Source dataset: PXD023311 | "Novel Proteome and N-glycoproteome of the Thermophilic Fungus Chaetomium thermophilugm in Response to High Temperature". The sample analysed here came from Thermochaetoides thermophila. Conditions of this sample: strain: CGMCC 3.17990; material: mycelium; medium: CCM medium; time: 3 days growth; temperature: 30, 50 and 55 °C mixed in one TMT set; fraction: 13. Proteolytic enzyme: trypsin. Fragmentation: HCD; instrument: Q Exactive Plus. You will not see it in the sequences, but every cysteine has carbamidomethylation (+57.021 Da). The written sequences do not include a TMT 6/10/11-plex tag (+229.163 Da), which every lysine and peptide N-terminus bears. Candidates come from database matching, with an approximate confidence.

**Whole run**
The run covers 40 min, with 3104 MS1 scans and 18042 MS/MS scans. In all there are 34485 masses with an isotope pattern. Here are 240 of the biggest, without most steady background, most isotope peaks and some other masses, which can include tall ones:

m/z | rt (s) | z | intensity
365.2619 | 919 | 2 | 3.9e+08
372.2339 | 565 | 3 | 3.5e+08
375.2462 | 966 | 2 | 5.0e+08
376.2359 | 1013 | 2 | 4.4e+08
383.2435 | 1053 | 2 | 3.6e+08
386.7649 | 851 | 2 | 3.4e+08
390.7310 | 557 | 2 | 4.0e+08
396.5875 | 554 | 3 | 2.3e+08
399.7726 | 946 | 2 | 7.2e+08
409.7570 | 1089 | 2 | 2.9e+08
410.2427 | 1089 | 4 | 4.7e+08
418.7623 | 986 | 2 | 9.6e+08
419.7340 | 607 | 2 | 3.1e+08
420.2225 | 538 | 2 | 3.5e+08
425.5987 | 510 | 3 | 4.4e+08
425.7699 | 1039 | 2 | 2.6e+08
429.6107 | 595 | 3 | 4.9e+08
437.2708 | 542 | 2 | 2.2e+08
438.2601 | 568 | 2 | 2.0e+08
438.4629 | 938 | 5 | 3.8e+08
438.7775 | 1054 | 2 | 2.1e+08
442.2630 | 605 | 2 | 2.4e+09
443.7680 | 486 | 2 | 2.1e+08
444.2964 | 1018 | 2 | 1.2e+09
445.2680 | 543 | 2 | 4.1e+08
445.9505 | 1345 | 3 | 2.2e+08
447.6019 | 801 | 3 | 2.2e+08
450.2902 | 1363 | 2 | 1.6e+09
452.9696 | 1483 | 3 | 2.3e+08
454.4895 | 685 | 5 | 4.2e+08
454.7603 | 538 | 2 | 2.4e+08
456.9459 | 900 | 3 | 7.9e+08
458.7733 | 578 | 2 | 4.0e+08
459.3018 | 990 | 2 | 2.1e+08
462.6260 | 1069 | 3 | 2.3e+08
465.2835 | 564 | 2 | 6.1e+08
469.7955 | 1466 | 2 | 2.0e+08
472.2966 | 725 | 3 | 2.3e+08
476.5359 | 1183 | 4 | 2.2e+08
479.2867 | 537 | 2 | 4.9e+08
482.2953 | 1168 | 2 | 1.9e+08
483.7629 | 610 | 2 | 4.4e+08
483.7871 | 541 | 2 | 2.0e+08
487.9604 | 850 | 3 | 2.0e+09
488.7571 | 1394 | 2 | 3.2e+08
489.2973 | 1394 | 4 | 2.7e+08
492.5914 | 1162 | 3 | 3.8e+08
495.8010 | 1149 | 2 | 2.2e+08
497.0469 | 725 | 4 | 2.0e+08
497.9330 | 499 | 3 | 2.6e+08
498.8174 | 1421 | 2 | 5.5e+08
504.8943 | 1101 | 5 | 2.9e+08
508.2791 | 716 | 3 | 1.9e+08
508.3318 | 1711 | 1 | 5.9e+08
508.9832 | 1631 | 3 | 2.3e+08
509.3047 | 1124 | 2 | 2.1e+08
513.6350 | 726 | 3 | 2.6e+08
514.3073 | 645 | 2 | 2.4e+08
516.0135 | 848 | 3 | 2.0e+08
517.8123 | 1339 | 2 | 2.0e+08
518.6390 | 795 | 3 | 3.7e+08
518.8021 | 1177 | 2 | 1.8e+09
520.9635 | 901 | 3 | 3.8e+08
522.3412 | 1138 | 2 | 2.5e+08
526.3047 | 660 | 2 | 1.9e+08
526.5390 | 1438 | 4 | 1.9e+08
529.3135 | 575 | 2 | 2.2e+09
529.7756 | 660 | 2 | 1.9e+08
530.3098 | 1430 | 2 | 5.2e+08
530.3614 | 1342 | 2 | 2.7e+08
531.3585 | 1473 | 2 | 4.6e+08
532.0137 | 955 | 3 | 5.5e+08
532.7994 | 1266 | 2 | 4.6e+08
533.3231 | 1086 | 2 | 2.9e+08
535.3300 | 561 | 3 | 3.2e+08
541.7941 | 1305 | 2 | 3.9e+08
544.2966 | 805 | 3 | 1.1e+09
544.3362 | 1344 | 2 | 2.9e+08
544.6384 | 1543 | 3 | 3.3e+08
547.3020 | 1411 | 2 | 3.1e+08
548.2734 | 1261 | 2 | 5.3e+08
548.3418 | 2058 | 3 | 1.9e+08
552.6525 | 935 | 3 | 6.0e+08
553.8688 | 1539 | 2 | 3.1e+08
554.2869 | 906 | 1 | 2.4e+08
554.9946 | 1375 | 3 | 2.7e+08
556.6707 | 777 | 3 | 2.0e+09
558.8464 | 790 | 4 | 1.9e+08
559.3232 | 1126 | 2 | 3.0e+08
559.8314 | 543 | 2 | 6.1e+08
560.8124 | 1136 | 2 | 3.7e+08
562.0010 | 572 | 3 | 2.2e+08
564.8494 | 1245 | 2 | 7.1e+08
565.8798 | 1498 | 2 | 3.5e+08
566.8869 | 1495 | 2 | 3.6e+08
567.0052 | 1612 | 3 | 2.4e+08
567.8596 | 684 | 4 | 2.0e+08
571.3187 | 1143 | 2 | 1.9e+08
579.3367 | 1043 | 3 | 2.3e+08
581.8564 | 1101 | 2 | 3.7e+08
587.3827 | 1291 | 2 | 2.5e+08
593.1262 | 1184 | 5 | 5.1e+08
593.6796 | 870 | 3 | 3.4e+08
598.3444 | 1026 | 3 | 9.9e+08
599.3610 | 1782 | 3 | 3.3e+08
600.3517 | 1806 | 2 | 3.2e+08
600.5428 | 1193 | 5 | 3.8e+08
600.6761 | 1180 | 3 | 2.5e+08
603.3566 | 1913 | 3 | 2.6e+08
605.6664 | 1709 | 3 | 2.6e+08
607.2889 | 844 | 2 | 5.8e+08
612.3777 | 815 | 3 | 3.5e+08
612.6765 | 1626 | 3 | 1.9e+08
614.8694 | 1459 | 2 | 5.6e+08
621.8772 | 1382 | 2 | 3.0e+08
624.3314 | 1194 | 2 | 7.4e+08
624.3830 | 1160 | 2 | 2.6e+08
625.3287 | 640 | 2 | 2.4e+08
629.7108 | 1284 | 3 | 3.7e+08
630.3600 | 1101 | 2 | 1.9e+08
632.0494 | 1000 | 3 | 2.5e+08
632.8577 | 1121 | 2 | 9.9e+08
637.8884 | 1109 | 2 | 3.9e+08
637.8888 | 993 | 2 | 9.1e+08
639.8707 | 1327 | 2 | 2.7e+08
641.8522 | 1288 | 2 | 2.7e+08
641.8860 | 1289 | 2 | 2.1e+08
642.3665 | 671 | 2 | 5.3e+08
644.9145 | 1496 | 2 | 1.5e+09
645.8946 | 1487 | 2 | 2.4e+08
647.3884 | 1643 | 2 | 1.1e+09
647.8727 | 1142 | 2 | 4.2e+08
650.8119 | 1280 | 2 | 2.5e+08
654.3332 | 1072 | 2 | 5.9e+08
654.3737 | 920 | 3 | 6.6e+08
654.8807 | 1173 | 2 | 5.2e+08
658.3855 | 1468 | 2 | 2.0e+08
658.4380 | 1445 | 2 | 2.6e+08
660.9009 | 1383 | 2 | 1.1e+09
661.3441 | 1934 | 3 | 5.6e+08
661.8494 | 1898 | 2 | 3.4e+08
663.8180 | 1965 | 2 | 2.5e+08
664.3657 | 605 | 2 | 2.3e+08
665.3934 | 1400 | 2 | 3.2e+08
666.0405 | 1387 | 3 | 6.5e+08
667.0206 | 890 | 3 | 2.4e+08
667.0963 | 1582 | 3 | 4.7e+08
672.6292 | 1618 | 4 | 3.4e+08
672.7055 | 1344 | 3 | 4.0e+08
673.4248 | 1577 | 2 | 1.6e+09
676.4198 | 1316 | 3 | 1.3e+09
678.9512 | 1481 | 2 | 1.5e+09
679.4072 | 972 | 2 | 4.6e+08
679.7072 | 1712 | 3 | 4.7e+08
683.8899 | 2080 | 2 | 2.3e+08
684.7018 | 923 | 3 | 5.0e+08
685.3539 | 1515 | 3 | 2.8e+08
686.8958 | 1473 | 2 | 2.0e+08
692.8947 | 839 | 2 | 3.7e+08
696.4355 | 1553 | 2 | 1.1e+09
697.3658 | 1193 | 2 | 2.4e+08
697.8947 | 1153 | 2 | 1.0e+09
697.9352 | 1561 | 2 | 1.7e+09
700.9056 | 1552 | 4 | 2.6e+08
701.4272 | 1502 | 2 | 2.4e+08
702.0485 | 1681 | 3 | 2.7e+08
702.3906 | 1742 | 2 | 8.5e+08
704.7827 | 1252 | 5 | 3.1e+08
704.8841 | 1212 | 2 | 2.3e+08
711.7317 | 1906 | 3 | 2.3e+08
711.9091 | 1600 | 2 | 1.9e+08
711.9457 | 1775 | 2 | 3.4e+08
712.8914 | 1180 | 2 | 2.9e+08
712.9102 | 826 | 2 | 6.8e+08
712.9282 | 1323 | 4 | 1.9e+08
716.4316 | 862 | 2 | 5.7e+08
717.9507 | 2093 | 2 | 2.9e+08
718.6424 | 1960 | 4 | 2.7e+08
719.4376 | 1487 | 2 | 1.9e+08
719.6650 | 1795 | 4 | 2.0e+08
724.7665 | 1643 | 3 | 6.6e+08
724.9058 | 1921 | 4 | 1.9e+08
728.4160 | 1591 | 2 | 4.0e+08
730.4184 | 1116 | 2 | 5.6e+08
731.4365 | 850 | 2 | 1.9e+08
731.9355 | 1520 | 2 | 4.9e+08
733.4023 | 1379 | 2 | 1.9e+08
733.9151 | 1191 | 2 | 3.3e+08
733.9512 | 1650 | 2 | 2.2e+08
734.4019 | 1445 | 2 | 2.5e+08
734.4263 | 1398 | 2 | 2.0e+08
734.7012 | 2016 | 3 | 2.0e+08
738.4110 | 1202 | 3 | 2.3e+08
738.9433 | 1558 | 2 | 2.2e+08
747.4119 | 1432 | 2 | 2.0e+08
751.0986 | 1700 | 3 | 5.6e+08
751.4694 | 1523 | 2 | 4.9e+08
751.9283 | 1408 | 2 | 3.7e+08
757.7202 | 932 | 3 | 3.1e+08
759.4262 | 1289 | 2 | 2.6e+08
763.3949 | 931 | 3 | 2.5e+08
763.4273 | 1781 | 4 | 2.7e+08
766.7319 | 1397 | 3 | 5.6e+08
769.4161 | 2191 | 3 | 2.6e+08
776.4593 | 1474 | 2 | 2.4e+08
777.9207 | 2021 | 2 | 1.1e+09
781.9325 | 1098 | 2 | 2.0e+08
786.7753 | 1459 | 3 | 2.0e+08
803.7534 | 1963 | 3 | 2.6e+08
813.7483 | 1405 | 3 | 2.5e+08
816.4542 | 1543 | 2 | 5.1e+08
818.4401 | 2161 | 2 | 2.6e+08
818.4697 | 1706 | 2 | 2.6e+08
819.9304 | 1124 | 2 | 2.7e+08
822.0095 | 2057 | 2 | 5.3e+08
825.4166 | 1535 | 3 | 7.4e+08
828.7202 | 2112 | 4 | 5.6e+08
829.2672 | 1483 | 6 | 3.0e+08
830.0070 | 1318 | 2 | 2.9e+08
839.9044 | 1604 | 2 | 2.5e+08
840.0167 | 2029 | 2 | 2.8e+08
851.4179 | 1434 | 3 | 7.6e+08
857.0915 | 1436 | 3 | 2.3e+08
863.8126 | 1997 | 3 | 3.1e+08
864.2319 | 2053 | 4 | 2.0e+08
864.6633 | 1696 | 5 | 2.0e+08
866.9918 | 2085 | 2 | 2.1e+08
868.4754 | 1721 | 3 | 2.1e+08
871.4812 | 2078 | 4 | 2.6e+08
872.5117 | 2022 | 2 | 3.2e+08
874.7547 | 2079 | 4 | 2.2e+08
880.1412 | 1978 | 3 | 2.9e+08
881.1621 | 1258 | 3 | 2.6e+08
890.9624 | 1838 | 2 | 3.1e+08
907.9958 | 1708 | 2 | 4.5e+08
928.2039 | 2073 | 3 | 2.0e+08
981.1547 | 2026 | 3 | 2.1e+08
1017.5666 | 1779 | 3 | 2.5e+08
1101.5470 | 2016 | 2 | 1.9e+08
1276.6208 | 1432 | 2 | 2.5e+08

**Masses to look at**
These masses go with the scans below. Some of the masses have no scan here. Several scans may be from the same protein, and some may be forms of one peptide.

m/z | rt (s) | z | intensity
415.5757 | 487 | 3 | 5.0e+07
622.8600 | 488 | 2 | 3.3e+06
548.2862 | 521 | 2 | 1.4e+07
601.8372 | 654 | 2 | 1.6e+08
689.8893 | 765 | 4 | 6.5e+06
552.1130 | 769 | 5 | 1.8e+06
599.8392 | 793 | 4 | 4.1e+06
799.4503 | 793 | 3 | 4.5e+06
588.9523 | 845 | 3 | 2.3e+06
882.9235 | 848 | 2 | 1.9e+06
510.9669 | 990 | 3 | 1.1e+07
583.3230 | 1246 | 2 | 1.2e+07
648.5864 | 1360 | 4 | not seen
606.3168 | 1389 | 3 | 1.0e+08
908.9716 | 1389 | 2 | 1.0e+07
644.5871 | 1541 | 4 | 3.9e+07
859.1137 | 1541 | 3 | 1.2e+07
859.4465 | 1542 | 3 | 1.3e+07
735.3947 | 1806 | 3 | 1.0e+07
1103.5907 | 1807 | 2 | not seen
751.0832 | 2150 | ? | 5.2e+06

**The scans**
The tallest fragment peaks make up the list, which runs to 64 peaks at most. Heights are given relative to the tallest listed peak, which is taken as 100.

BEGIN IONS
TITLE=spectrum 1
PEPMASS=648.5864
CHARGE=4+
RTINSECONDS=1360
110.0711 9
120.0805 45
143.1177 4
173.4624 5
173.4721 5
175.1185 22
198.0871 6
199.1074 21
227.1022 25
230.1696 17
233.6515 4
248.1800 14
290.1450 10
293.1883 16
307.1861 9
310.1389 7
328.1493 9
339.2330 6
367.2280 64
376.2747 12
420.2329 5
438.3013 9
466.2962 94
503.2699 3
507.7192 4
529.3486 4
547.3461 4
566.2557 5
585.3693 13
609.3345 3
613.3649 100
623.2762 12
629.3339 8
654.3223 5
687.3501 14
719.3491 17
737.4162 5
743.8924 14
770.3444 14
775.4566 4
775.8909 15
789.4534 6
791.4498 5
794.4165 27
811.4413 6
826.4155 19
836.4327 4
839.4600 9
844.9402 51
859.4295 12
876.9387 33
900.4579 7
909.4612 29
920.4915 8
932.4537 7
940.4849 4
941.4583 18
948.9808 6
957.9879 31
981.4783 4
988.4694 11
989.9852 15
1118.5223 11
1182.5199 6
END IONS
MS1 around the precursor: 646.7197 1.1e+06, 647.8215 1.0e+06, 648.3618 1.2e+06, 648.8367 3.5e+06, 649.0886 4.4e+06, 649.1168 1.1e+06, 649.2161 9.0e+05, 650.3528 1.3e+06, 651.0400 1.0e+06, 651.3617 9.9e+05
Annotated peaks: y1 175.1185; y2 290.1450; y4 566.2557; y5 623.2762; y6 770.3444; y8^2+ 507.7192; y10 1182.5199; y12^2+ 719.3491; y13^2+ 775.8909; y14^2+ 826.4155; y15^2+ 876.9387; y16^2+ 941.4583; y17^2+ 989.9852; b1 367.2280; b2 466.2962; b2^2+ 233.6515; b3 613.3649; b3^2+ 307.1861; b5 839.4600; b5^2+ 420.2329; b12^2+ 789.4534; y10-64 1118.5223; y12-64^2+ 687.3501; y13-64^2+ 743.8924; y14-64^2+ 794.4165; y15-64^2+ 844.9402; y16-64^2+ 909.4612; y16-18^2+ 932.4537; y17-64^2+ 957.9879; y17-17^2+ 981.4783; a1 339.2330; a2 438.3013; a3 585.3693; internal PE-28 199.1074; internal PE 227.1022; internal PET-18 310.1389; internal PET 328.1493; imm(H) 110.0711; imm(F) 120.0805; cleaved tag 230.1696
Hits:
1) HVFPETTIVRPAPM(ox)FGFEDR	almost certain

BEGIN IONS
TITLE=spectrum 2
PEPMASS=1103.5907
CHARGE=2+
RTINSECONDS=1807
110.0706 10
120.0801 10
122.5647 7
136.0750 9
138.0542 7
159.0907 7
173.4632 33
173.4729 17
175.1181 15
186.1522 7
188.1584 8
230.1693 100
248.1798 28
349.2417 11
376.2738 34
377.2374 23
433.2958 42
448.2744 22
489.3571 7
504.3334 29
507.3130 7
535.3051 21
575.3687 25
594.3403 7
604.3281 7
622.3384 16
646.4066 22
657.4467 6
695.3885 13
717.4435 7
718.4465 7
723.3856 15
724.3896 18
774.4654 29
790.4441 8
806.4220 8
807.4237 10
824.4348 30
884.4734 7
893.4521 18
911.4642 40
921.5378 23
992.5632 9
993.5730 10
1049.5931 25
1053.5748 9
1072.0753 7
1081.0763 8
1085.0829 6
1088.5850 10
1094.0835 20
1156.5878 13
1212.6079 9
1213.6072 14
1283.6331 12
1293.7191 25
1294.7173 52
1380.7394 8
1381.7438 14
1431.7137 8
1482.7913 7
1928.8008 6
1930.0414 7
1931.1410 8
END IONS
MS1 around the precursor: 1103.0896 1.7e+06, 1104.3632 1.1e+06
Annotated peaks: y1 376.2738; y2 433.2958; y3 504.3334; y4 575.3687; y5 646.4066; y6 717.4435; y7 774.4654; y8 921.5378; y9 992.5632; y10 1049.5931; y12 1293.7191; y13 1380.7394; b1 377.2374; b2 448.2744; b3 535.3051; b4 622.3384; b5 723.3856; b6 824.4348; b7 911.4642; b10 1212.6079; b11 1283.6331; b4-18 604.3281; b6-18 806.4220; b7-18 893.4521; a1 349.2417; a3 507.3130; a4 594.3403; a5 695.3885; p-17^2+ 1094.0835; imm(F) 120.0801; cleaved tag 230.1693; y6 isotope 718.4465; b5 isotope 724.3896; b6-18 isotope 807.4237; y9 isotope 993.5730; b10 isotope 1213.6072; y12 isotope 1294.7173; y13 isotope 1381.7438
Hits:
1) FASSTTSPFGAFGAAAAGK at M+2	almost certain

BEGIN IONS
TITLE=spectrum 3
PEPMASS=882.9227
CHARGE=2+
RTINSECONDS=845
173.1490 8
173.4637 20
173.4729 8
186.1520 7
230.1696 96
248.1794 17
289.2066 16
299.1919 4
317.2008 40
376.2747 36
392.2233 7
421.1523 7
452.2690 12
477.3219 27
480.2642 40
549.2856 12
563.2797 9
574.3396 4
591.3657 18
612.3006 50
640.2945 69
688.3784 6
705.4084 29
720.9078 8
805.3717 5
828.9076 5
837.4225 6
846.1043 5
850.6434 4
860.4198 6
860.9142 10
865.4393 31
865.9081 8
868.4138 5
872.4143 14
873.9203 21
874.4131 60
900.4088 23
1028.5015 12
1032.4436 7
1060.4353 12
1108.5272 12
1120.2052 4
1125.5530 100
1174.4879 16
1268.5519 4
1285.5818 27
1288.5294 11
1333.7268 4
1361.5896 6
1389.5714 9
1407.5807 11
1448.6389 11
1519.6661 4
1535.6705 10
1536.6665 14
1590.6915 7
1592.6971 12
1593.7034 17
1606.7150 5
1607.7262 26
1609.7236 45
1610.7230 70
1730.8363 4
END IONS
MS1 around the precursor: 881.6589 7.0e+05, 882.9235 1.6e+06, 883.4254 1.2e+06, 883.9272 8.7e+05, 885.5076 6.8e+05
Annotated peaks: y1 376.2747; y2 477.3219; y3 591.3657; y4 705.4084; y5 865.4393; y6 1028.5015; y7 1125.5530; y7^2+ 563.2797; y8 1285.5818; y9 1448.6389; b1 317.2008; b2 480.2642; b3 640.2945; b5 900.4088; b6 1060.4353; b7 1174.4879; b8 1288.5294; b9 1389.5714; y3-17 574.3396; y4-17 688.3784; y7-17 1108.5272; y8-17 1268.5519; a1 289.2066; a2 452.2690; a3 612.3006; a5 872.4143; a6 1032.4436; p-18^2+ 873.9203; p-17^2+ 874.4131; internal YCP 421.1523; cleaved tag 230.1696
Hits:
1) SYCPYCNNTK	almost certain

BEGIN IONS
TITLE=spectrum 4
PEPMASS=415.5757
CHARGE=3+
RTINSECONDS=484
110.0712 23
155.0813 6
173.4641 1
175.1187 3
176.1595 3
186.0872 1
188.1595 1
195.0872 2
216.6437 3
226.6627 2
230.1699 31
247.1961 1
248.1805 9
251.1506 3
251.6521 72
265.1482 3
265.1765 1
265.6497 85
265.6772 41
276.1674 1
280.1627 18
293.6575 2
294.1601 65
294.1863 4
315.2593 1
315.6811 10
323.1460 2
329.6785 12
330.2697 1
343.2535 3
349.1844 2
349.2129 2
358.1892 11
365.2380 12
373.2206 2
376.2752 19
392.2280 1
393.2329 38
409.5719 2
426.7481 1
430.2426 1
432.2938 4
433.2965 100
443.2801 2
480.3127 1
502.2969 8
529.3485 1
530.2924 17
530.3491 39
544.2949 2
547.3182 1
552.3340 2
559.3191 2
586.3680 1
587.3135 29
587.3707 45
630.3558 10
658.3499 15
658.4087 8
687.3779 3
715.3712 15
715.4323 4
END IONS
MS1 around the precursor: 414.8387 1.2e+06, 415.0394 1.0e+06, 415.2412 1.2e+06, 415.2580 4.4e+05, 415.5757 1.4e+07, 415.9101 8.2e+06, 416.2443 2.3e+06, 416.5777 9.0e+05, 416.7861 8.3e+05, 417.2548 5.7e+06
Annotated peaks: y1 376.2752; y2 433.2965; y3 530.3491; y3^2+ 265.6772; y4 587.3707; y4^2+ 294.1863; y5 658.4087; y6 715.4323; y7^2+ 426.7481; b1 393.2329; b2 530.2924; b2^2+ 265.6497; b3 587.3135; b3^2+ 294.1601; b4 658.3499; b4^2+ 329.6785; b5 715.3712; b5^2+ 358.1892; b5-18^2+ 349.1844; a1 365.2380; a2 502.2969; a3 559.3191; a4 630.3558; a5 687.3779; p-18^3+ 409.5719; internal GP 155.0813; internal GAG 186.0872; internal HG 195.0872; internal HGAG 323.1460; imm(H) 110.0712; cleaved tag 230.1699
Hits:
1) YHGAGPGK	almost certain

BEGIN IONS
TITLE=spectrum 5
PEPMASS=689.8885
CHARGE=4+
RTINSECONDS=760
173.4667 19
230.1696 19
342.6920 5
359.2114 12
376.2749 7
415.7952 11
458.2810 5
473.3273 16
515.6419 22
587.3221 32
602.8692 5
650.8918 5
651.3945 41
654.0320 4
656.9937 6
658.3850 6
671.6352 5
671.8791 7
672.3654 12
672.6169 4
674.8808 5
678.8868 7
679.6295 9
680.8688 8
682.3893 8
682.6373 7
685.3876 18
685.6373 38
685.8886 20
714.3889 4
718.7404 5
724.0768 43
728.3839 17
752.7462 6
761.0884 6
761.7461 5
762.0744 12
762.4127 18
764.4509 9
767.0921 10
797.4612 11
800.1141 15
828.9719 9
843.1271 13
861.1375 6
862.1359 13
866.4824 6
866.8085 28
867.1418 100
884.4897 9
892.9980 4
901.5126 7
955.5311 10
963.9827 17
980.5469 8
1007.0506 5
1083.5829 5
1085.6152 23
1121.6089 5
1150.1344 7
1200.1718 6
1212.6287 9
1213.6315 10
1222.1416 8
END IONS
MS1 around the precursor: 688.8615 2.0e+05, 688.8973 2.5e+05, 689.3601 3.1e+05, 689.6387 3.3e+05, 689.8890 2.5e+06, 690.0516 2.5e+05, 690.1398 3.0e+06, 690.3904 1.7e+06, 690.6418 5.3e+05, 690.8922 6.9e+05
Annotated peaks: y1 376.2749; y2 473.3273; y3^2+ 415.7952; y7^2+ 602.8692; y8^2+ 651.3945; y10^3+ 515.6419; y12^2+ 901.5126; y14^2+ 980.5469; y14^3+ 654.0320; y16^2+ 1085.6152; y16^3+ 724.0768; y17^2+ 1150.1344; y17^3+ 767.0921; y18^3+ 800.1141; b1 359.2114; b2 458.2810; b3 587.3221; b5 797.4612; b6 884.4897; b7 955.5311; b8 1083.5829; b9 1212.6287; b11^2+ 728.3839; b16^2+ 963.9827; b17^3+ 762.0744; y10-17^2+ 764.4509; y11-17^2+ 828.9719; y12-17^2+ 892.9980; b6-18 866.4824; p-18^4+ 685.3876; p-17^4+ 685.6373; cleaved tag 230.1696; p-17^4+ isotope 685.8886; b17^3+ isotope 762.4127; b9 isotope 1213.6315
Hits:
1) EVEPLSAQESRPSSAEKPK	almost certain

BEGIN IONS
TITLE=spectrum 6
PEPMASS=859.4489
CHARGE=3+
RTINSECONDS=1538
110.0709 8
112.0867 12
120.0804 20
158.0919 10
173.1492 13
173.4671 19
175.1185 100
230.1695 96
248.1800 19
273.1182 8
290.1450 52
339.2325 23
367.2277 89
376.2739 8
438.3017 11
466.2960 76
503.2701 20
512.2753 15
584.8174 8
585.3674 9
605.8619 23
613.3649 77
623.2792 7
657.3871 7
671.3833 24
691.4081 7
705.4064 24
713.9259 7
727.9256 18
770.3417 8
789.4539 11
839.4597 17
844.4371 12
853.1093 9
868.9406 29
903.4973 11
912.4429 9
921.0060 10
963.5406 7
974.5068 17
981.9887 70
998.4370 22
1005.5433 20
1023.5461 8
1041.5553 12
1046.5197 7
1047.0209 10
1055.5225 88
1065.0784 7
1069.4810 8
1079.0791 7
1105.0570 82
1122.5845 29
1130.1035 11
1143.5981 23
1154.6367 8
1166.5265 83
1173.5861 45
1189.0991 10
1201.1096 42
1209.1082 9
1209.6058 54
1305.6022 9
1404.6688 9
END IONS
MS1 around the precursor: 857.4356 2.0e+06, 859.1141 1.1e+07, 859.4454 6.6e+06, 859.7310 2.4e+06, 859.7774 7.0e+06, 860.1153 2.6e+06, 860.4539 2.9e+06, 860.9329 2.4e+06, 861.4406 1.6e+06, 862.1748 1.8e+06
Annotated peaks: y1 175.1185; y2 290.1450; y5 623.2792; y6 770.3417; y8 998.4370; y9 1069.4810; y10 1166.5265; y15^2+ 868.9406; y17^2+ 981.9887; y18^2+ 1055.5225; y19^2+ 1105.0570; b1 367.2277; b2 466.2960; b3 613.3649; b5 839.4597; b7 1041.5553; b8 1154.6367; b10^2+ 705.4064; b12^2+ 789.4539; b14^2+ 903.4973; b16^2+ 1005.5433; b17^2+ 1079.0791; b18^2+ 1143.5981; b19^2+ 1201.1096; y1-17 158.0919; y2-17 273.1182; y11-17 1305.6022; y12-17 1404.6688; y18-18^2+ 1046.5197; b7-18 1023.5461; b7-18^2+ 512.2753; a1 339.2325; a2 438.3017; a3 585.3674; p-18^3+ 853.1093; imm(H) 110.0709; imm(R-17) 112.0867; imm(F) 120.0804; cleaved tag 230.1695; y18-18^2+ isotope 1047.0209
Hits:
1) HVFPETTIVRPAPMFGFEDR at M+1	almost certain

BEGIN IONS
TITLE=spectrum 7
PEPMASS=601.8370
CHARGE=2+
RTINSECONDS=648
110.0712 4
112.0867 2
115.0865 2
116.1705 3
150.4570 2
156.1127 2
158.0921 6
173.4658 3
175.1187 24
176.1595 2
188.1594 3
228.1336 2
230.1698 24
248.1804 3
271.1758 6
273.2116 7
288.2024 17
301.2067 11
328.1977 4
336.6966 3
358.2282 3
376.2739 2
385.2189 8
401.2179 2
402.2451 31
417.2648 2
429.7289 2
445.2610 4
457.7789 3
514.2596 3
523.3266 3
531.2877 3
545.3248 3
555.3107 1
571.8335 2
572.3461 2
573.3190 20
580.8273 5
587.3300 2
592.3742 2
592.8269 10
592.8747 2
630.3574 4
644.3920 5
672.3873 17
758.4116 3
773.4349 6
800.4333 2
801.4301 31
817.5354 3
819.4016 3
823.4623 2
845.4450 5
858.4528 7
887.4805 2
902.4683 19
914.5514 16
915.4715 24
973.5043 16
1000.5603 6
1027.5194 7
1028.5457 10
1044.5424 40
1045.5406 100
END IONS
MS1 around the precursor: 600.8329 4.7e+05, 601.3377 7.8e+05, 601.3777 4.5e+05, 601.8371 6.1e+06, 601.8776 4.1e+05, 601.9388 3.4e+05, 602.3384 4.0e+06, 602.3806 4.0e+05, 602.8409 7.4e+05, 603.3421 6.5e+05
Annotated peaks: y1 175.1187; y2 288.2024; y4 402.2451; y5 531.2877; y6 630.3574; y7 758.4116; y8 845.4450; y9 902.4683; b1 301.2067; b2 358.2282; b3 445.2610; b4 573.3190; b5 672.3873; b6 801.4301; b7 858.4528; b8 915.4715; y1-17 158.0921; y2-17 271.1758; y3-17 328.1977; y4-17 385.2189; y5-17 514.2596; b4-18 555.3107; a1 273.2116; a3 417.2648; a4 545.3248; a5 644.3920; a6 773.4349; a8 887.4805; p-18^2+ 592.8269; internal QV 228.1336; imm(R-17) 112.0867; cleaved tag 230.1698
Hits:
1) AGSQVEGGLR	almost certain

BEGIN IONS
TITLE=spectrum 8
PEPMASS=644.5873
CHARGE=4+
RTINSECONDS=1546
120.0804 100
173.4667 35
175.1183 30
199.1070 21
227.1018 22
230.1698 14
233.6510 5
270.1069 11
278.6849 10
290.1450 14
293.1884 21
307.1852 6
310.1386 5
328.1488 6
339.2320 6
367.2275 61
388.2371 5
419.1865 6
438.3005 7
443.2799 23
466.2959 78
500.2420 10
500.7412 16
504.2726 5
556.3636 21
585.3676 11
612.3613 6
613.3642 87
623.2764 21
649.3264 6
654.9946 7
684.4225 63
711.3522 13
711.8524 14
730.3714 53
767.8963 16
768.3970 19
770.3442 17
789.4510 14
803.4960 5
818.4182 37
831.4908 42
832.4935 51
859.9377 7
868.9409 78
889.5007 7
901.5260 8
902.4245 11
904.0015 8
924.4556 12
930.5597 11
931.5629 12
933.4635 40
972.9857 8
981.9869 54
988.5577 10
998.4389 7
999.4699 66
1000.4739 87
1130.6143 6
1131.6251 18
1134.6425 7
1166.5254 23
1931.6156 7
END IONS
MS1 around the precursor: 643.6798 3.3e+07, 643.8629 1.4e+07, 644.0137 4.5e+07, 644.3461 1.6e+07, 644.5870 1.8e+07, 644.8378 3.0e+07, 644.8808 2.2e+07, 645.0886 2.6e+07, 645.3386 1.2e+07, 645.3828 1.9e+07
Compared with scan 1, this peptide measures about 16.00 Da lighter. The peaks in common include scan 1's b2^2+, b3, b3^2+, b12^2+, y1, y2, y5 and y6. Moved by the same mass, divided by the ion's charge: scan 1's y10 to 1166.5254, y12^2+ to 711.3522, y13^2+ to 767.8963, y14^2+ to 818.4182, y15^2+ to 868.9409.
Annotated peaks: y1 175.1183; y2 290.1450; y3 419.1865; y5 623.2764; y6 770.3442; y8 998.4389; y10 1166.5254; y12^2+ 711.3522; y13^2+ 767.8963; y14^2+ 818.4182; y15^2+ 868.9409; y16^2+ 933.4635; y17^2+ 981.9869; y17^3+ 654.9946; b1 367.2275; b2 466.2959; b2^2+ 233.6510; b3 613.3642; b3^2+ 307.1852; b12^2+ 789.4510; y15-18^2+ 859.9377; y16-18^2+ 924.4556; y17-18^2+ 972.9857; a1 339.2320; a2 438.3005; a3 585.3676; internal PE-28 199.1070; internal PE 227.1018; internal PET-18 310.1386; internal PET 328.1488; imm(F) 120.0804; cleaved tag 230.1698; y12^2+ isotope 711.8524; y13^2+ isotope 768.3970
Hits:
1) HVFPETTIVRPAPMFGFEDR	almost certain
Likely co-fragmented peptide: NVIQFVPGDPEEVTR (3+, m/z 643.68): b2 443.2799; y4 504.2726; b3 556.3636; b4 684.4225; y6 730.3714; b5 831.4908; y8 902.4245; b6 930.5597; y9 999.4699

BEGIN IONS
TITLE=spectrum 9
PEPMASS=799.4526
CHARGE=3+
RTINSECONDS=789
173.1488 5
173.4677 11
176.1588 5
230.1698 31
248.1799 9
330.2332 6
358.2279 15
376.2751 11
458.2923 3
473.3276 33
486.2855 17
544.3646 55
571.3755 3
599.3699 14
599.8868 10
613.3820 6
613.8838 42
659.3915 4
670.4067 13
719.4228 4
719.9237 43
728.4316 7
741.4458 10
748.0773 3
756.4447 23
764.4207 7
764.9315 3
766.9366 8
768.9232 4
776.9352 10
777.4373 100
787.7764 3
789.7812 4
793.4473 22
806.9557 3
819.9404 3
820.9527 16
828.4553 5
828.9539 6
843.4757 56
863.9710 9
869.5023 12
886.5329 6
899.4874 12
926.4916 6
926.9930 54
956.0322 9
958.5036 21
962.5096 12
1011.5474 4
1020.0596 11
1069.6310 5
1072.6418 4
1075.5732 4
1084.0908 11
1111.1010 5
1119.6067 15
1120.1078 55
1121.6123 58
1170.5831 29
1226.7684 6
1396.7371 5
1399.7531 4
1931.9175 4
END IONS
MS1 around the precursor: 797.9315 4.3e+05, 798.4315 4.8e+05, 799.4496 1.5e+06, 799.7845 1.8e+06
Annotated peaks: y1 376.2751; y2 473.3276; y3 544.3646; y4 659.3915; y5 756.4447; y6 843.4757; y7 958.5036; y9 1170.5831; y10^2+ 764.4207; y11^2+ 828.4553; y12^2+ 863.9710; y13^2+ 899.4874; y14^2+ 956.0322; y15^2+ 1020.0596; b1 358.2279; b2 486.2855; b3 599.3699; b4 670.4067; b5 741.4458; b6 869.5023; b7 1226.7684; b7^2+ 613.8838; b9^2+ 719.9237; b10^2+ 777.4373; b11^2+ 820.9527; b13^2+ 926.9930; b14^2+ 962.5096; y11-17^2+ 819.9404; y15-17^2+ 1011.5474; b10-17^2+ 768.9232; a1 330.2332; a2 458.2923; a3 571.3755; p-18^3+ 793.4473; cleaved tag 230.1698; y11^2+ isotope 828.9539
Hits:
1) QQLAAQKPDDSPDAPK	almost certain

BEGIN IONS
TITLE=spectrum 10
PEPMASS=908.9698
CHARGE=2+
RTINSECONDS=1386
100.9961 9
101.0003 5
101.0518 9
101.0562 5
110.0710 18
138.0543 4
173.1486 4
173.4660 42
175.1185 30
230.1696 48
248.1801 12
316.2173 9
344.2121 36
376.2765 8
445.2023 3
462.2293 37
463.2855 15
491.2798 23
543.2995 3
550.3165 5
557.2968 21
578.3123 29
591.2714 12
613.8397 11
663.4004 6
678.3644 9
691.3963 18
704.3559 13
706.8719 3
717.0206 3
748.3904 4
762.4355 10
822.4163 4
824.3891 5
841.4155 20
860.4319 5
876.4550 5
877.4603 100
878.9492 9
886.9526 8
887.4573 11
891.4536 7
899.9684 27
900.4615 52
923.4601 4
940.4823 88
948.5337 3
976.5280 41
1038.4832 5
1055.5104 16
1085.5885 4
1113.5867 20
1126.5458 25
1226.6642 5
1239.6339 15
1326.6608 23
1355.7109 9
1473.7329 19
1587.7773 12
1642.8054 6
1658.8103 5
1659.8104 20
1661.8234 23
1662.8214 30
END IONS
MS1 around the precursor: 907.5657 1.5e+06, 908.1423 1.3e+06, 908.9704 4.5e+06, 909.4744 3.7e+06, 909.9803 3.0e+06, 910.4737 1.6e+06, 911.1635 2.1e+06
Annotated peaks: y1 175.1185; y4 462.2293; y5 591.2714; y6 704.3559; y7 841.4155; y8 940.4823; y9 1055.5104; y10 1126.5458; y11 1239.6339; y12 1326.6608; y13 1473.7329; b1 344.2121; b2 491.2798; b3 578.3123; b4 691.3963; b5 762.4355; b6 877.4603; b7 976.5280; b8 1113.5867; b8^2+ 557.2968; b9 1226.6642; b9^2+ 613.8397; b10 1355.7109; b10^2+ 678.3644; b11^2+ 706.8719; y4-17 445.2023; y7-17 824.3891; y8-17 923.4601; y9-17 1038.4832; b6-17 860.4319; b12-18^2+ 748.3904; a1 316.2173; a2 463.2855; a3 550.3165; a4 663.4004; a7 948.5337; a8 1085.5885; p-18^2+ 899.9684; p-17^2+ 900.4615; imm(H) 110.0710; cleaved tag 230.1696
Hits:
1) NFSLADVHIEGTER	almost certain

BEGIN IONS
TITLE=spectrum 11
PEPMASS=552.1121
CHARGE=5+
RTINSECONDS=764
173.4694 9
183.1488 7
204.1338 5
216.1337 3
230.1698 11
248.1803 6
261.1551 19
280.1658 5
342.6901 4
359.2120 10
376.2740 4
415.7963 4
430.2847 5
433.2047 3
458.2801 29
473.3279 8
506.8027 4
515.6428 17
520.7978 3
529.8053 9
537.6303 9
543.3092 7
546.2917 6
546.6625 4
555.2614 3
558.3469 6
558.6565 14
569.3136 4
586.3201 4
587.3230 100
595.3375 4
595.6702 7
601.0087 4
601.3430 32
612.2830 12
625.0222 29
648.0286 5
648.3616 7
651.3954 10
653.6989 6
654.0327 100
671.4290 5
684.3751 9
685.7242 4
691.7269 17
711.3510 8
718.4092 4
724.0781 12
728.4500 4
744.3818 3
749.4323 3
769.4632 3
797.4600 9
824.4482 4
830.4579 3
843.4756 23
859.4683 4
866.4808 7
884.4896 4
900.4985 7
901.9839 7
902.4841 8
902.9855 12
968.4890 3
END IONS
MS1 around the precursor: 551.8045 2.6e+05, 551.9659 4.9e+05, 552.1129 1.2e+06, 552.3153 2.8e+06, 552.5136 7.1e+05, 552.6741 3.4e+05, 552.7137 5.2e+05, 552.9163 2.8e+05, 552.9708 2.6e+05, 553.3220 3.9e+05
Same neutral mass as scan 5, in a different charge state and at about the same time. Shared peaks include scan 5's b6, y1, y2, y3^2+, y8^2+, y10^3+, y14^3+ and y16^3+.
Annotated peaks: y1 376.2740; y2 473.3279; y3^2+ 415.7963; y8^2+ 651.3954; y10^3+ 515.6428; y11^3+ 558.6565; y12^3+ 601.3430; y13^3+ 625.0222; y14^3+ 654.0327; y15^3+ 691.7269; y16^3+ 724.0781; b1 359.2120; b2 458.2801; b3 587.3230; b4 684.3751; b5 797.4600; b6 884.4896; b3-18 569.3136; b6-18 866.4808; a2 430.2847; a5 769.4632; internal AEK 558.3469; cleaved tag 230.1698
Hits:
1) EVEPLSAQESRPSSAEKPK	almost certain

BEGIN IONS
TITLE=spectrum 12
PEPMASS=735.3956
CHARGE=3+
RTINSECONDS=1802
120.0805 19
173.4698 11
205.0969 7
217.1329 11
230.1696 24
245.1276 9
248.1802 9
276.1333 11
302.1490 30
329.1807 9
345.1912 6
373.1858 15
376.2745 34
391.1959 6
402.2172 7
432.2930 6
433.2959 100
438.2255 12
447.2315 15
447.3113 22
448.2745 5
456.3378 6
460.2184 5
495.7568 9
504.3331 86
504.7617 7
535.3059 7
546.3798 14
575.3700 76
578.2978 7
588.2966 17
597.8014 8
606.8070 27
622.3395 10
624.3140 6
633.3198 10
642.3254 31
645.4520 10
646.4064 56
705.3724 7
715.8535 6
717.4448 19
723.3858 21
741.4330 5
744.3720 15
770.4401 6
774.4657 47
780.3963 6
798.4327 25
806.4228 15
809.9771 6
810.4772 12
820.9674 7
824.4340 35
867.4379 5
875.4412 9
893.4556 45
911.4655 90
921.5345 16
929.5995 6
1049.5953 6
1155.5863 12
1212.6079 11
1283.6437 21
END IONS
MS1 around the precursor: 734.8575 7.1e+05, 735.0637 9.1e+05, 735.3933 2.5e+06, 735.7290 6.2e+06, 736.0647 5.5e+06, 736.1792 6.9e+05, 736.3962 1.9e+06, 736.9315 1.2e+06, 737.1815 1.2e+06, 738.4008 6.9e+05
Annotated peaks: y1 376.2745; y2 433.2959; y3 504.3331; y4 575.3700; y5 646.4064; y6 717.4448; y7 774.4657; y8 921.5345; y10 1049.5953; b2 448.2745; b3 535.3059; b4 622.3395; b5 723.3858; b6 824.4340; b7 911.4655; b9 1155.5863; b10 1212.6079; b11 1283.6437; b5-18 705.3724; b6-18 806.4228; b7-18 893.4556; internal FG 205.0969; internal PF-28 217.1329; internal PF 245.1276; internal FGA 276.1333; internal PFG 302.1490; internal PFGA 373.1858; imm(F) 120.0805; cleaved tag 230.1696
Hits:
1) FASSTTSPFGAFGAAAAGK	almost certain

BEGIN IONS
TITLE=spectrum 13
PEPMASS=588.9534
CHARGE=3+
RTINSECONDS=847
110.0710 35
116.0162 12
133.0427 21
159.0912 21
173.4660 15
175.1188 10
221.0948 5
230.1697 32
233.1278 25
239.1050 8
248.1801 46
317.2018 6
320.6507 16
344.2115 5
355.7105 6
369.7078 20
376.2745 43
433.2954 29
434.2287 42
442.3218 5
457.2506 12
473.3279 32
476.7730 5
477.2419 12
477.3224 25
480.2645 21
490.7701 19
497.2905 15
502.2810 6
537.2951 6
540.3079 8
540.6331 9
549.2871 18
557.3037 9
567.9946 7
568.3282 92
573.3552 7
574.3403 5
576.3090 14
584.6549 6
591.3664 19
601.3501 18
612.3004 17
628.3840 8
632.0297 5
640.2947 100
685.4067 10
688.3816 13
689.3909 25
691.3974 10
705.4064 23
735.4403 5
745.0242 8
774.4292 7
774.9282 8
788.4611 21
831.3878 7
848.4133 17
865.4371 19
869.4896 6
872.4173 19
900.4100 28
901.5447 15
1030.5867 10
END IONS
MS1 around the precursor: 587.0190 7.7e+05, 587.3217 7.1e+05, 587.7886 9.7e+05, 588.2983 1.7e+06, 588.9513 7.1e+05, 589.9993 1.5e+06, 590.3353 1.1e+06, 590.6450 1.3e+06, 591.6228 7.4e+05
The same neutral mass as scan 3, in a different charge state and at about the same time. Recurring here: that scan's b2, b3, b5, y1, y2, y3, y4 and y5.
Annotated peaks: y1 376.2745; y2 477.3224; y3 591.3664; y4 705.4064; y5 865.4371; b1 317.2018; b2 480.2645; b3 640.2947; b5 900.4100; y3-18 573.3552; y3-17 574.3403; y4-17 688.3816; y5-17 848.4133; a3 612.3004; a5 872.4173; imm(C(cam)) 133.0427; cleaved tag 230.1697
Hits:
1) SYCPYCNNTK	almost certain

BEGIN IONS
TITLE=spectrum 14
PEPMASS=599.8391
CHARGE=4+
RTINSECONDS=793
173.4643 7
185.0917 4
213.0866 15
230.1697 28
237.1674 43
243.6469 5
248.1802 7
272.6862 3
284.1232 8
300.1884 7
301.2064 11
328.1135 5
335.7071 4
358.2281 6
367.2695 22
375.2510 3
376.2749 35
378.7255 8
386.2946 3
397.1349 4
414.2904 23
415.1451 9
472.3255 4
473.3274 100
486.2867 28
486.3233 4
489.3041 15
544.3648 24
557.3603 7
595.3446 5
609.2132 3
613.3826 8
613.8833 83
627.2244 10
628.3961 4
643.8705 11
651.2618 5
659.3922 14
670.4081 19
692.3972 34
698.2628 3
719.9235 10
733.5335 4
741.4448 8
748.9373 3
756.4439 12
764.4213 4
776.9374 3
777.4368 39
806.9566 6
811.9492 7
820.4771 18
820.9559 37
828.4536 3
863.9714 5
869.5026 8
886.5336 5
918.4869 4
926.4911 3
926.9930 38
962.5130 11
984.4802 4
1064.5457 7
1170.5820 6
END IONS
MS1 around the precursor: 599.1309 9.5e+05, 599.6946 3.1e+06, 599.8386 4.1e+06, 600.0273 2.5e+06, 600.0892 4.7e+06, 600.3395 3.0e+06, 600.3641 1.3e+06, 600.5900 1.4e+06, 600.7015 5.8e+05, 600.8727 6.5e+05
The same neutral mass as scan 9, at another charge and at about the same time. Shared peaks include scan 9's y2, y3, y4, y5, y9, y10^2+, y11^2+ and y12^2+.
Annotated peaks: y1 376.2749; y2 473.3274; y2^2+ 237.1674; y3 544.3648; y3^2+ 272.6862; y4 659.3922; y5 756.4439; y5^2+ 378.7255; y9 1170.5820; y10^2+ 764.4213; y11^2+ 828.4536; y12^2+ 863.9714; b1 358.2281; b2 486.2867; b4 670.4081; b5 741.4448; b6 869.5026; b7^2+ 613.8833; b9^2+ 719.9235; b10^2+ 777.4368; b11^2+ 820.9559; b13^2+ 926.9930; b14^2+ 962.5130; b11-18^2+ 811.9492; b13-17^2+ 918.4869; internal SP 185.0917; internal PD 213.0866; internal PDA 284.1232; internal PDD 328.1135; internal PDDS 415.1451; internal QK 486.3233; internal AQK 557.3603; internal PDDSPD 627.2244; internal AAQK 628.3961; cleaved tag 230.1697
Hits:
1) QQLAAQKPDDSPDAPK	almost certain

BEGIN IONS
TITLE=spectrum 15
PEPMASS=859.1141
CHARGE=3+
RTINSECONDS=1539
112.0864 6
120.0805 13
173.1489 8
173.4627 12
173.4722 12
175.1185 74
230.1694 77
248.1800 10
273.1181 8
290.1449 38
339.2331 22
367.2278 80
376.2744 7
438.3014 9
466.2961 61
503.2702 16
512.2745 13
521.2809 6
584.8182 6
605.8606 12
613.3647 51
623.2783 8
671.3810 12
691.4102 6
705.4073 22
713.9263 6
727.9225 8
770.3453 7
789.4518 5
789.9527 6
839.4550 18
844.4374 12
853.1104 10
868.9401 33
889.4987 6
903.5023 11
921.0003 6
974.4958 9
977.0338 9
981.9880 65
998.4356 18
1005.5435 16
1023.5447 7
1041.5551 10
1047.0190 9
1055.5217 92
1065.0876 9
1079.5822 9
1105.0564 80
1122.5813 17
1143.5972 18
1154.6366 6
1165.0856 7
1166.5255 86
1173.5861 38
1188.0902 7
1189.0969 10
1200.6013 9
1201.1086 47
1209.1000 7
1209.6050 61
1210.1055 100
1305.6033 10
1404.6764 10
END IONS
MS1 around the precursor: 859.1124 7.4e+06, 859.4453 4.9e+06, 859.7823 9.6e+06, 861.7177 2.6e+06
Same neutral mass as scan 8, in a different charge state and at about the same time. Recurring here: scan 8's y1, y2, y5, y6, y8, y10, y15^2+ and y17^2+.
Annotated peaks: y1 175.1185; y2 290.1449; y5 623.2783; y6 770.3453; y8 998.4356; y10 1166.5255; y15^2+ 868.9401; y17^2+ 981.9880; y18^2+ 1055.5217; y19^2+ 1105.0564; b1 367.2278; b2 466.2961; b3 613.3647; b5 839.4550; b7 1041.5551; b7^2+ 521.2809; b8 1154.6366; b10^2+ 705.4073; b12^2+ 789.4518; b14^2+ 903.5023; b15^2+ 977.0338; b16^2+ 1005.5435; b18^2+ 1143.5972; b19^2+ 1201.1086; y2-17 273.1181; y11-17 1305.6033; y12-17 1404.6764; b7-18 1023.5447; b7-18^2+ 512.2745; a1 339.2331; a2 438.3014; p-18^3+ 853.1104; imm(R-17) 112.0864; imm(F) 120.0805; cleaved tag 230.1694; b12^2+ isotope 789.9527
Hits:
1) HVFPETTIVRPAPMFGFEDR	almost certain

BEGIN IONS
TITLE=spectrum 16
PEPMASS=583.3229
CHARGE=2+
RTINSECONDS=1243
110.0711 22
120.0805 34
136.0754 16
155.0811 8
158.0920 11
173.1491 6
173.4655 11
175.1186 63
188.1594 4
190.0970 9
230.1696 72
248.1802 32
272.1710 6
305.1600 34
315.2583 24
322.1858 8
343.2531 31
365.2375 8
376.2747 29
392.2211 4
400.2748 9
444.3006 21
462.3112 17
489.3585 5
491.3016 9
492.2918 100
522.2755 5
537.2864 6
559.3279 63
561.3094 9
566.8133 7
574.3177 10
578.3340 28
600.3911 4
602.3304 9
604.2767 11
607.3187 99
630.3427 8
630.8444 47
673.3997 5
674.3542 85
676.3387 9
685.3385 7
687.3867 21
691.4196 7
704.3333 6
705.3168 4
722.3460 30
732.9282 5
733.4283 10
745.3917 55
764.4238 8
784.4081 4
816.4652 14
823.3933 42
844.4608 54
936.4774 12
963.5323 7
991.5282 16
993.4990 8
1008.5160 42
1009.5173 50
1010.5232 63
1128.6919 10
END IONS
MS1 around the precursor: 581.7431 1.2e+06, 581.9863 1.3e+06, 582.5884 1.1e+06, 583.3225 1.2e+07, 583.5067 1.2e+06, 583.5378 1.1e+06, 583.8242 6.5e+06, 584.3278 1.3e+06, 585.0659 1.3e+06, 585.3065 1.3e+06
Annotated peaks: y1 175.1186; y2 322.1858; y4 492.2918; y5 607.3187; y6 722.3460; y7 823.3933; b1 343.2531; b2 444.3006; b3 559.3279; b4 674.3542; b5 745.3917; b6 844.4608; b7 991.5282; y1-17 158.0920; y2-17 305.1600; y6-18 704.3333; y6-17 705.3168; a1 315.2583; a6 816.4652; a7 963.5323; p-18^2+ 574.3177; imm(F) 120.0805; cleaved tag 230.1696
Hits:
1) ITN(deam)DAVFR	almost certain

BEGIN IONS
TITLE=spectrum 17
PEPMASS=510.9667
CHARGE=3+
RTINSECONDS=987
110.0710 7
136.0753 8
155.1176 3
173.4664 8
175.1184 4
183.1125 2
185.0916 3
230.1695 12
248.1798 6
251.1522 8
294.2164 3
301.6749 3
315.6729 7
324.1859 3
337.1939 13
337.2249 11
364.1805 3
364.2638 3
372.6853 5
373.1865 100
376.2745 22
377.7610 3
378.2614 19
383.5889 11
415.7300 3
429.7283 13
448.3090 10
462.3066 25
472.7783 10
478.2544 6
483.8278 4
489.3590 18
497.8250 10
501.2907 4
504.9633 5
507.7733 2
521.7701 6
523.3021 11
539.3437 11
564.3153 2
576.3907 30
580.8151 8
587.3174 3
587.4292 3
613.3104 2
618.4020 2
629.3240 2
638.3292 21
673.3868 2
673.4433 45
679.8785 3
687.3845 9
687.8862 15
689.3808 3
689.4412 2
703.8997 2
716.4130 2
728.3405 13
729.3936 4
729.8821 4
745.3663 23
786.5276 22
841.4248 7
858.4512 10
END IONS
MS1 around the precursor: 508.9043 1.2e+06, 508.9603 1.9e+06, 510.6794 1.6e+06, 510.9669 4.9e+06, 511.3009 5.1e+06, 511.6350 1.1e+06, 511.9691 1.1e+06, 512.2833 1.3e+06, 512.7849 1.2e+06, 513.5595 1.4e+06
Annotated peaks: y1 376.2745; y2 489.3590; y3 576.3907; y4 673.4433; y4^2+ 337.2249; y5 786.5276; b2^2+ 251.1522; b3^2+ 315.6729; b4 745.3663; b4^2+ 373.1865; b5 858.4512; b5^2+ 429.7283; b6^2+ 478.2544; b7^2+ 521.7701; y8-18^2+ 564.3153; b3-17 613.3104; b4-17 728.3405; b4-18^2+ 364.1805; b5-17 841.4248; p-18^3+ 504.9633; internal PS 185.0916; cleaved tag 230.1695
Hits:
1) RDEDLPSLK	almost certain

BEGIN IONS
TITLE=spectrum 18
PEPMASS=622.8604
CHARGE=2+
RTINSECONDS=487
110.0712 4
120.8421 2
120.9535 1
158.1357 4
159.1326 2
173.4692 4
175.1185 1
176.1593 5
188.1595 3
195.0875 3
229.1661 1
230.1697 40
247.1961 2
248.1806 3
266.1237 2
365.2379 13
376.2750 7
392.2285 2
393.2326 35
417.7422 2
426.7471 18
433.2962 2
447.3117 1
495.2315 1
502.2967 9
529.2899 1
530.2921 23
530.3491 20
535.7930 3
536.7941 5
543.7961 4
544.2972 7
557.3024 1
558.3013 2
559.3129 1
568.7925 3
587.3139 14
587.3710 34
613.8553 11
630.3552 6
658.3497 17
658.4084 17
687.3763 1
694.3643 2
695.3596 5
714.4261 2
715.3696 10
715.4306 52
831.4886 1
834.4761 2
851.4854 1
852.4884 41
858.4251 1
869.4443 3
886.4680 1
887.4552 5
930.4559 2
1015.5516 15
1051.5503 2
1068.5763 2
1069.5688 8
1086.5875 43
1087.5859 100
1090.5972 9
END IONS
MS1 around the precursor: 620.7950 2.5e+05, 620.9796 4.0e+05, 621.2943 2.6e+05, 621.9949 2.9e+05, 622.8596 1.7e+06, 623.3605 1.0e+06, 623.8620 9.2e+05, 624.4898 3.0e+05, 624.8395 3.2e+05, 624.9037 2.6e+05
Same neutral mass as scan 4, in a different charge state and at about the same time. The peaks in common include that scan's b5, y1, y2, y3, y4, y5, y6 and y7^2+.
Annotated peaks: y1 376.2750; y2 433.2962; y3 530.3491; y4 587.3710; y5 658.4084; y6 715.4306; y7 852.4884; y7^2+ 426.7471; b1 393.2326; b2 530.2921; b3 587.3139; b4 658.3497; b5 715.3696; b7 869.4443; a1 365.2379; a2 502.2967; a3 559.3129; a4 630.3552; a5 687.3763; p-18^2+ 613.8553; internal HG 195.0875; internal HGA 266.1237; imm(H) 110.0712; cleaved tag 230.1697
Hits:
1) YHGAGPGK	almost certain

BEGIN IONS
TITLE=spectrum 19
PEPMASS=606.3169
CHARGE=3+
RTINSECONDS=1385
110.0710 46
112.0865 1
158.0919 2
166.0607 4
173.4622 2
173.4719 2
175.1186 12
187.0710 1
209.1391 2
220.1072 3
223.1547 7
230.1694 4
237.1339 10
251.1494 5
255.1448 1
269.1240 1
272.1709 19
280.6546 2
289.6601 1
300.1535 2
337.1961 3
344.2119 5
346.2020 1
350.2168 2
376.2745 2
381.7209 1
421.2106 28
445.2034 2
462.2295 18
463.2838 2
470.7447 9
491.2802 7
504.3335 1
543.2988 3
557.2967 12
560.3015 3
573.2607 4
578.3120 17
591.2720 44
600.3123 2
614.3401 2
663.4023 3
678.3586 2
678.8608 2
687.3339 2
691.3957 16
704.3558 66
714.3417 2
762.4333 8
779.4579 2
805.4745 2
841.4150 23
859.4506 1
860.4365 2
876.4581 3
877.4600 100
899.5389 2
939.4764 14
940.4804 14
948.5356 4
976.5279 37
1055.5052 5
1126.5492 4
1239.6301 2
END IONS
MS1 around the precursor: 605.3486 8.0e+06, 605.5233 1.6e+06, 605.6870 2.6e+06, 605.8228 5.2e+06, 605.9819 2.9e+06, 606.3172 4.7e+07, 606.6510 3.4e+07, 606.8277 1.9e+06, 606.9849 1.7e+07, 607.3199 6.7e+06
The same neutral mass as scan 10, in a different charge state and at about the same time. The peaks in common include scan 10's y4, y5, y6, y7, y8, y9, y10 and y11.
Annotated peaks: y1 175.1186; y4 462.2295; y5 591.2720; y6 704.3558; y7 841.4150; y7^2+ 421.2106; y8 940.4804; y8^2+ 470.7447; y9 1055.5052; y10 1126.5492; y11 1239.6301; b1 344.2119; b2 491.2802; b3 578.3120; b4 691.3957; b5 762.4333; b6 877.4600; b7 976.5279; b8^2+ 557.2967; b10^2+ 678.3586; y1-17 158.0919; y4-17 445.2034; y5-18 573.2607; y6-17 687.3339; b3-18 560.3015; b6-18 859.4506; b6-17 860.4365; a2 463.2838; a4 663.4023; a7 948.5356; p-18^3+ 600.3123; internal AD 187.0710; internal VH-28 209.1391; internal HI-28 223.1547; internal VH 237.1339; internal HI 251.1494; internal LAD 300.1535; internal VHI 350.2168; imm(H) 110.0710; imm(R-17) 112.0865; cleaved tag 230.1694; b10^2+ isotope 678.8608
Hits:
1) NFSLADVHIEGTER	almost certain

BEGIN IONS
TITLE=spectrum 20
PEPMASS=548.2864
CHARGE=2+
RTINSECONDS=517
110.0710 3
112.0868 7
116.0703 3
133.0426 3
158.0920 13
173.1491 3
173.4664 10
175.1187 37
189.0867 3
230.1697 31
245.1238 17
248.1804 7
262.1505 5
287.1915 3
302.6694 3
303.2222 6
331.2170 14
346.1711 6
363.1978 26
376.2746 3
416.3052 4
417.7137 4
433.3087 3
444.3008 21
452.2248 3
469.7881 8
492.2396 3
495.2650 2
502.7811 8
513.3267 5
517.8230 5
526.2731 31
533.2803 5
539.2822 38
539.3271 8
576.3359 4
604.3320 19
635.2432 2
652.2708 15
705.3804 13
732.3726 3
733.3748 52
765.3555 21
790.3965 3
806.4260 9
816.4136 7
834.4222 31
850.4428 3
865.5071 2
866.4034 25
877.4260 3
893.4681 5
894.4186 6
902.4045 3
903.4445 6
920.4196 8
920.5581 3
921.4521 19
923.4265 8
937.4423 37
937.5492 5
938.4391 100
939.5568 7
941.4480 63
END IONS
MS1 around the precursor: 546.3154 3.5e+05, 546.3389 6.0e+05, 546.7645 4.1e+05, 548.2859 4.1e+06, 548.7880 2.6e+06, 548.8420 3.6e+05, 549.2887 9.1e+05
Annotated peaks: y1 175.1187; y2 262.1505; y3 363.1978; y4 492.2396; y5 652.2708; y6 765.3555; b1 331.2170; b2 444.3008; b3 604.3320; b4 733.3748; b5 834.4222; b6 921.4521; y1-17 158.0920; y2-17 245.1238; y3-17 346.1711; y5-17 635.2432; b5-18 816.4136; b6-18 903.4445; a1 303.2222; a2 416.3052; a3 576.3359; a4 705.3804; a5 806.4260; p-18^2+ 539.2822; internal TS 189.0867; imm(R-17) 112.0868; imm(C(cam)) 133.0426; cleaved tag 230.1697
Hits:
1) TICETSR	almost certain

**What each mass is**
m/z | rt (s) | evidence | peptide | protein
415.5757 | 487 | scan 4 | YHGAGPGK | alcohol dehydrogenase (NADP(+)) (G0RYU3)
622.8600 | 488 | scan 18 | YHGAGPGK | alcohol dehydrogenase (NADP(+)) (G0RYU3)
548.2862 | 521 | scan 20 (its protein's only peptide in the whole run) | TICETSR | Putative ADP-ribosylation factor-binding protein (G0S2J7) (rests on one peptide)
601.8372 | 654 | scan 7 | AGSQVEGGLR | alcohol dehydrogenase (NADP(+)) (G0RYU3)
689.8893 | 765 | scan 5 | EVEPLSAQESRPSSAEKPK | NUP56
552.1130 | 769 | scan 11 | EVEPLSAQESRPSSAEKPK | NUP56
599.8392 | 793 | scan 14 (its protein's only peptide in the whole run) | QQLAAQKPDDSPDAPK | 3-oxo-5-alpha-steroid 4-dehydrogenase-like protein (G0RZ39) (rests on one peptide)
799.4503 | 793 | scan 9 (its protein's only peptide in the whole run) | QQLAAQKPDDSPDAPK | 3-oxo-5-alpha-steroid 4-dehydrogenase-like protein (G0RZ39) (rests on one peptide)
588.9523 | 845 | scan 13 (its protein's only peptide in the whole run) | SYCPYCNNTK | Glutaredoxin domain-containing protein (G0SH63) (rests on one peptide)
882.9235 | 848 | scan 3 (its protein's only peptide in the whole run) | SYCPYCNNTK | Glutaredoxin domain-containing protein (G0SH63) (rests on one peptide)
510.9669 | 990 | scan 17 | RDEDLPSLK | HMG box domain-containing protein (G0S0C7)
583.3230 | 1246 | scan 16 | ITN(deam)DAVFR | HMG box domain-containing protein (G0S0C7)
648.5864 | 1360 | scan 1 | HVFPETTIVRPAPM(ox)FGFEDR | NADH dehydrogenase (Ubiquinone)-like protein (G0SB35)
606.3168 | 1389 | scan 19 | NFSLADVHIEGTER | NADH dehydrogenase (Ubiquinone)-like protein (G0SB35)
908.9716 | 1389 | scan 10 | NFSLADVHIEGTER | NADH dehydrogenase (Ubiquinone)-like protein (G0SB35)
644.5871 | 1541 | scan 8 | HVFPETTIVRPAPMFGFEDR | NADH dehydrogenase (Ubiquinone)-like protein (G0SB35)
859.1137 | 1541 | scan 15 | HVFPETTIVRPAPMFGFEDR | NADH dehydrogenase (Ubiquinone)-like protein (G0SB35)
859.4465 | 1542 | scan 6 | HVFPETTIVRPAPMFGFEDR at M+1 | NADH dehydrogenase (Ubiquinone)-like protein (G0SB35)
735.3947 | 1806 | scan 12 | FASSTTSPFGAFGAAAAGK | NUP56
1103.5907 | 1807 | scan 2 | FASSTTSPFGAFGAAAAGK at M+2 | NUP56
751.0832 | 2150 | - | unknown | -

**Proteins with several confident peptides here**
- Scans 1, 6, 8, 10, 15 and 19: 2 peptides of NADH dehydrogenase (Ubiquinone)-like protein (CTHT_0048740, G0SB35, Chaetomium thermophilum). These scans cover residues 126-139 and 181-200 of its 368 residues.
- Scans 2, 5, 11 and 12: 2 peptides of Nucleoporin NUP56 (NUP56, G0S8I1, Chaetomium thermophilum). These scans cover residues 166-184 and 215-233 of its 524 residues.
- Scans 4, 7 and 18: 2 peptides of alcohol dehydrogenase (NADP(+)) (CTHT_0000590, G0RYU3, Chaetomium thermophilum). These scans cover residues 79-88 and 181-188 of its 367 residues.
- Scans 16 and 17: 2 peptides of HMG box domain-containing protein (CTHT_0009550, G0S0C7, Chaetomium thermophilum). These scans cover residues 154-162 and 192-199 of its 305 residues.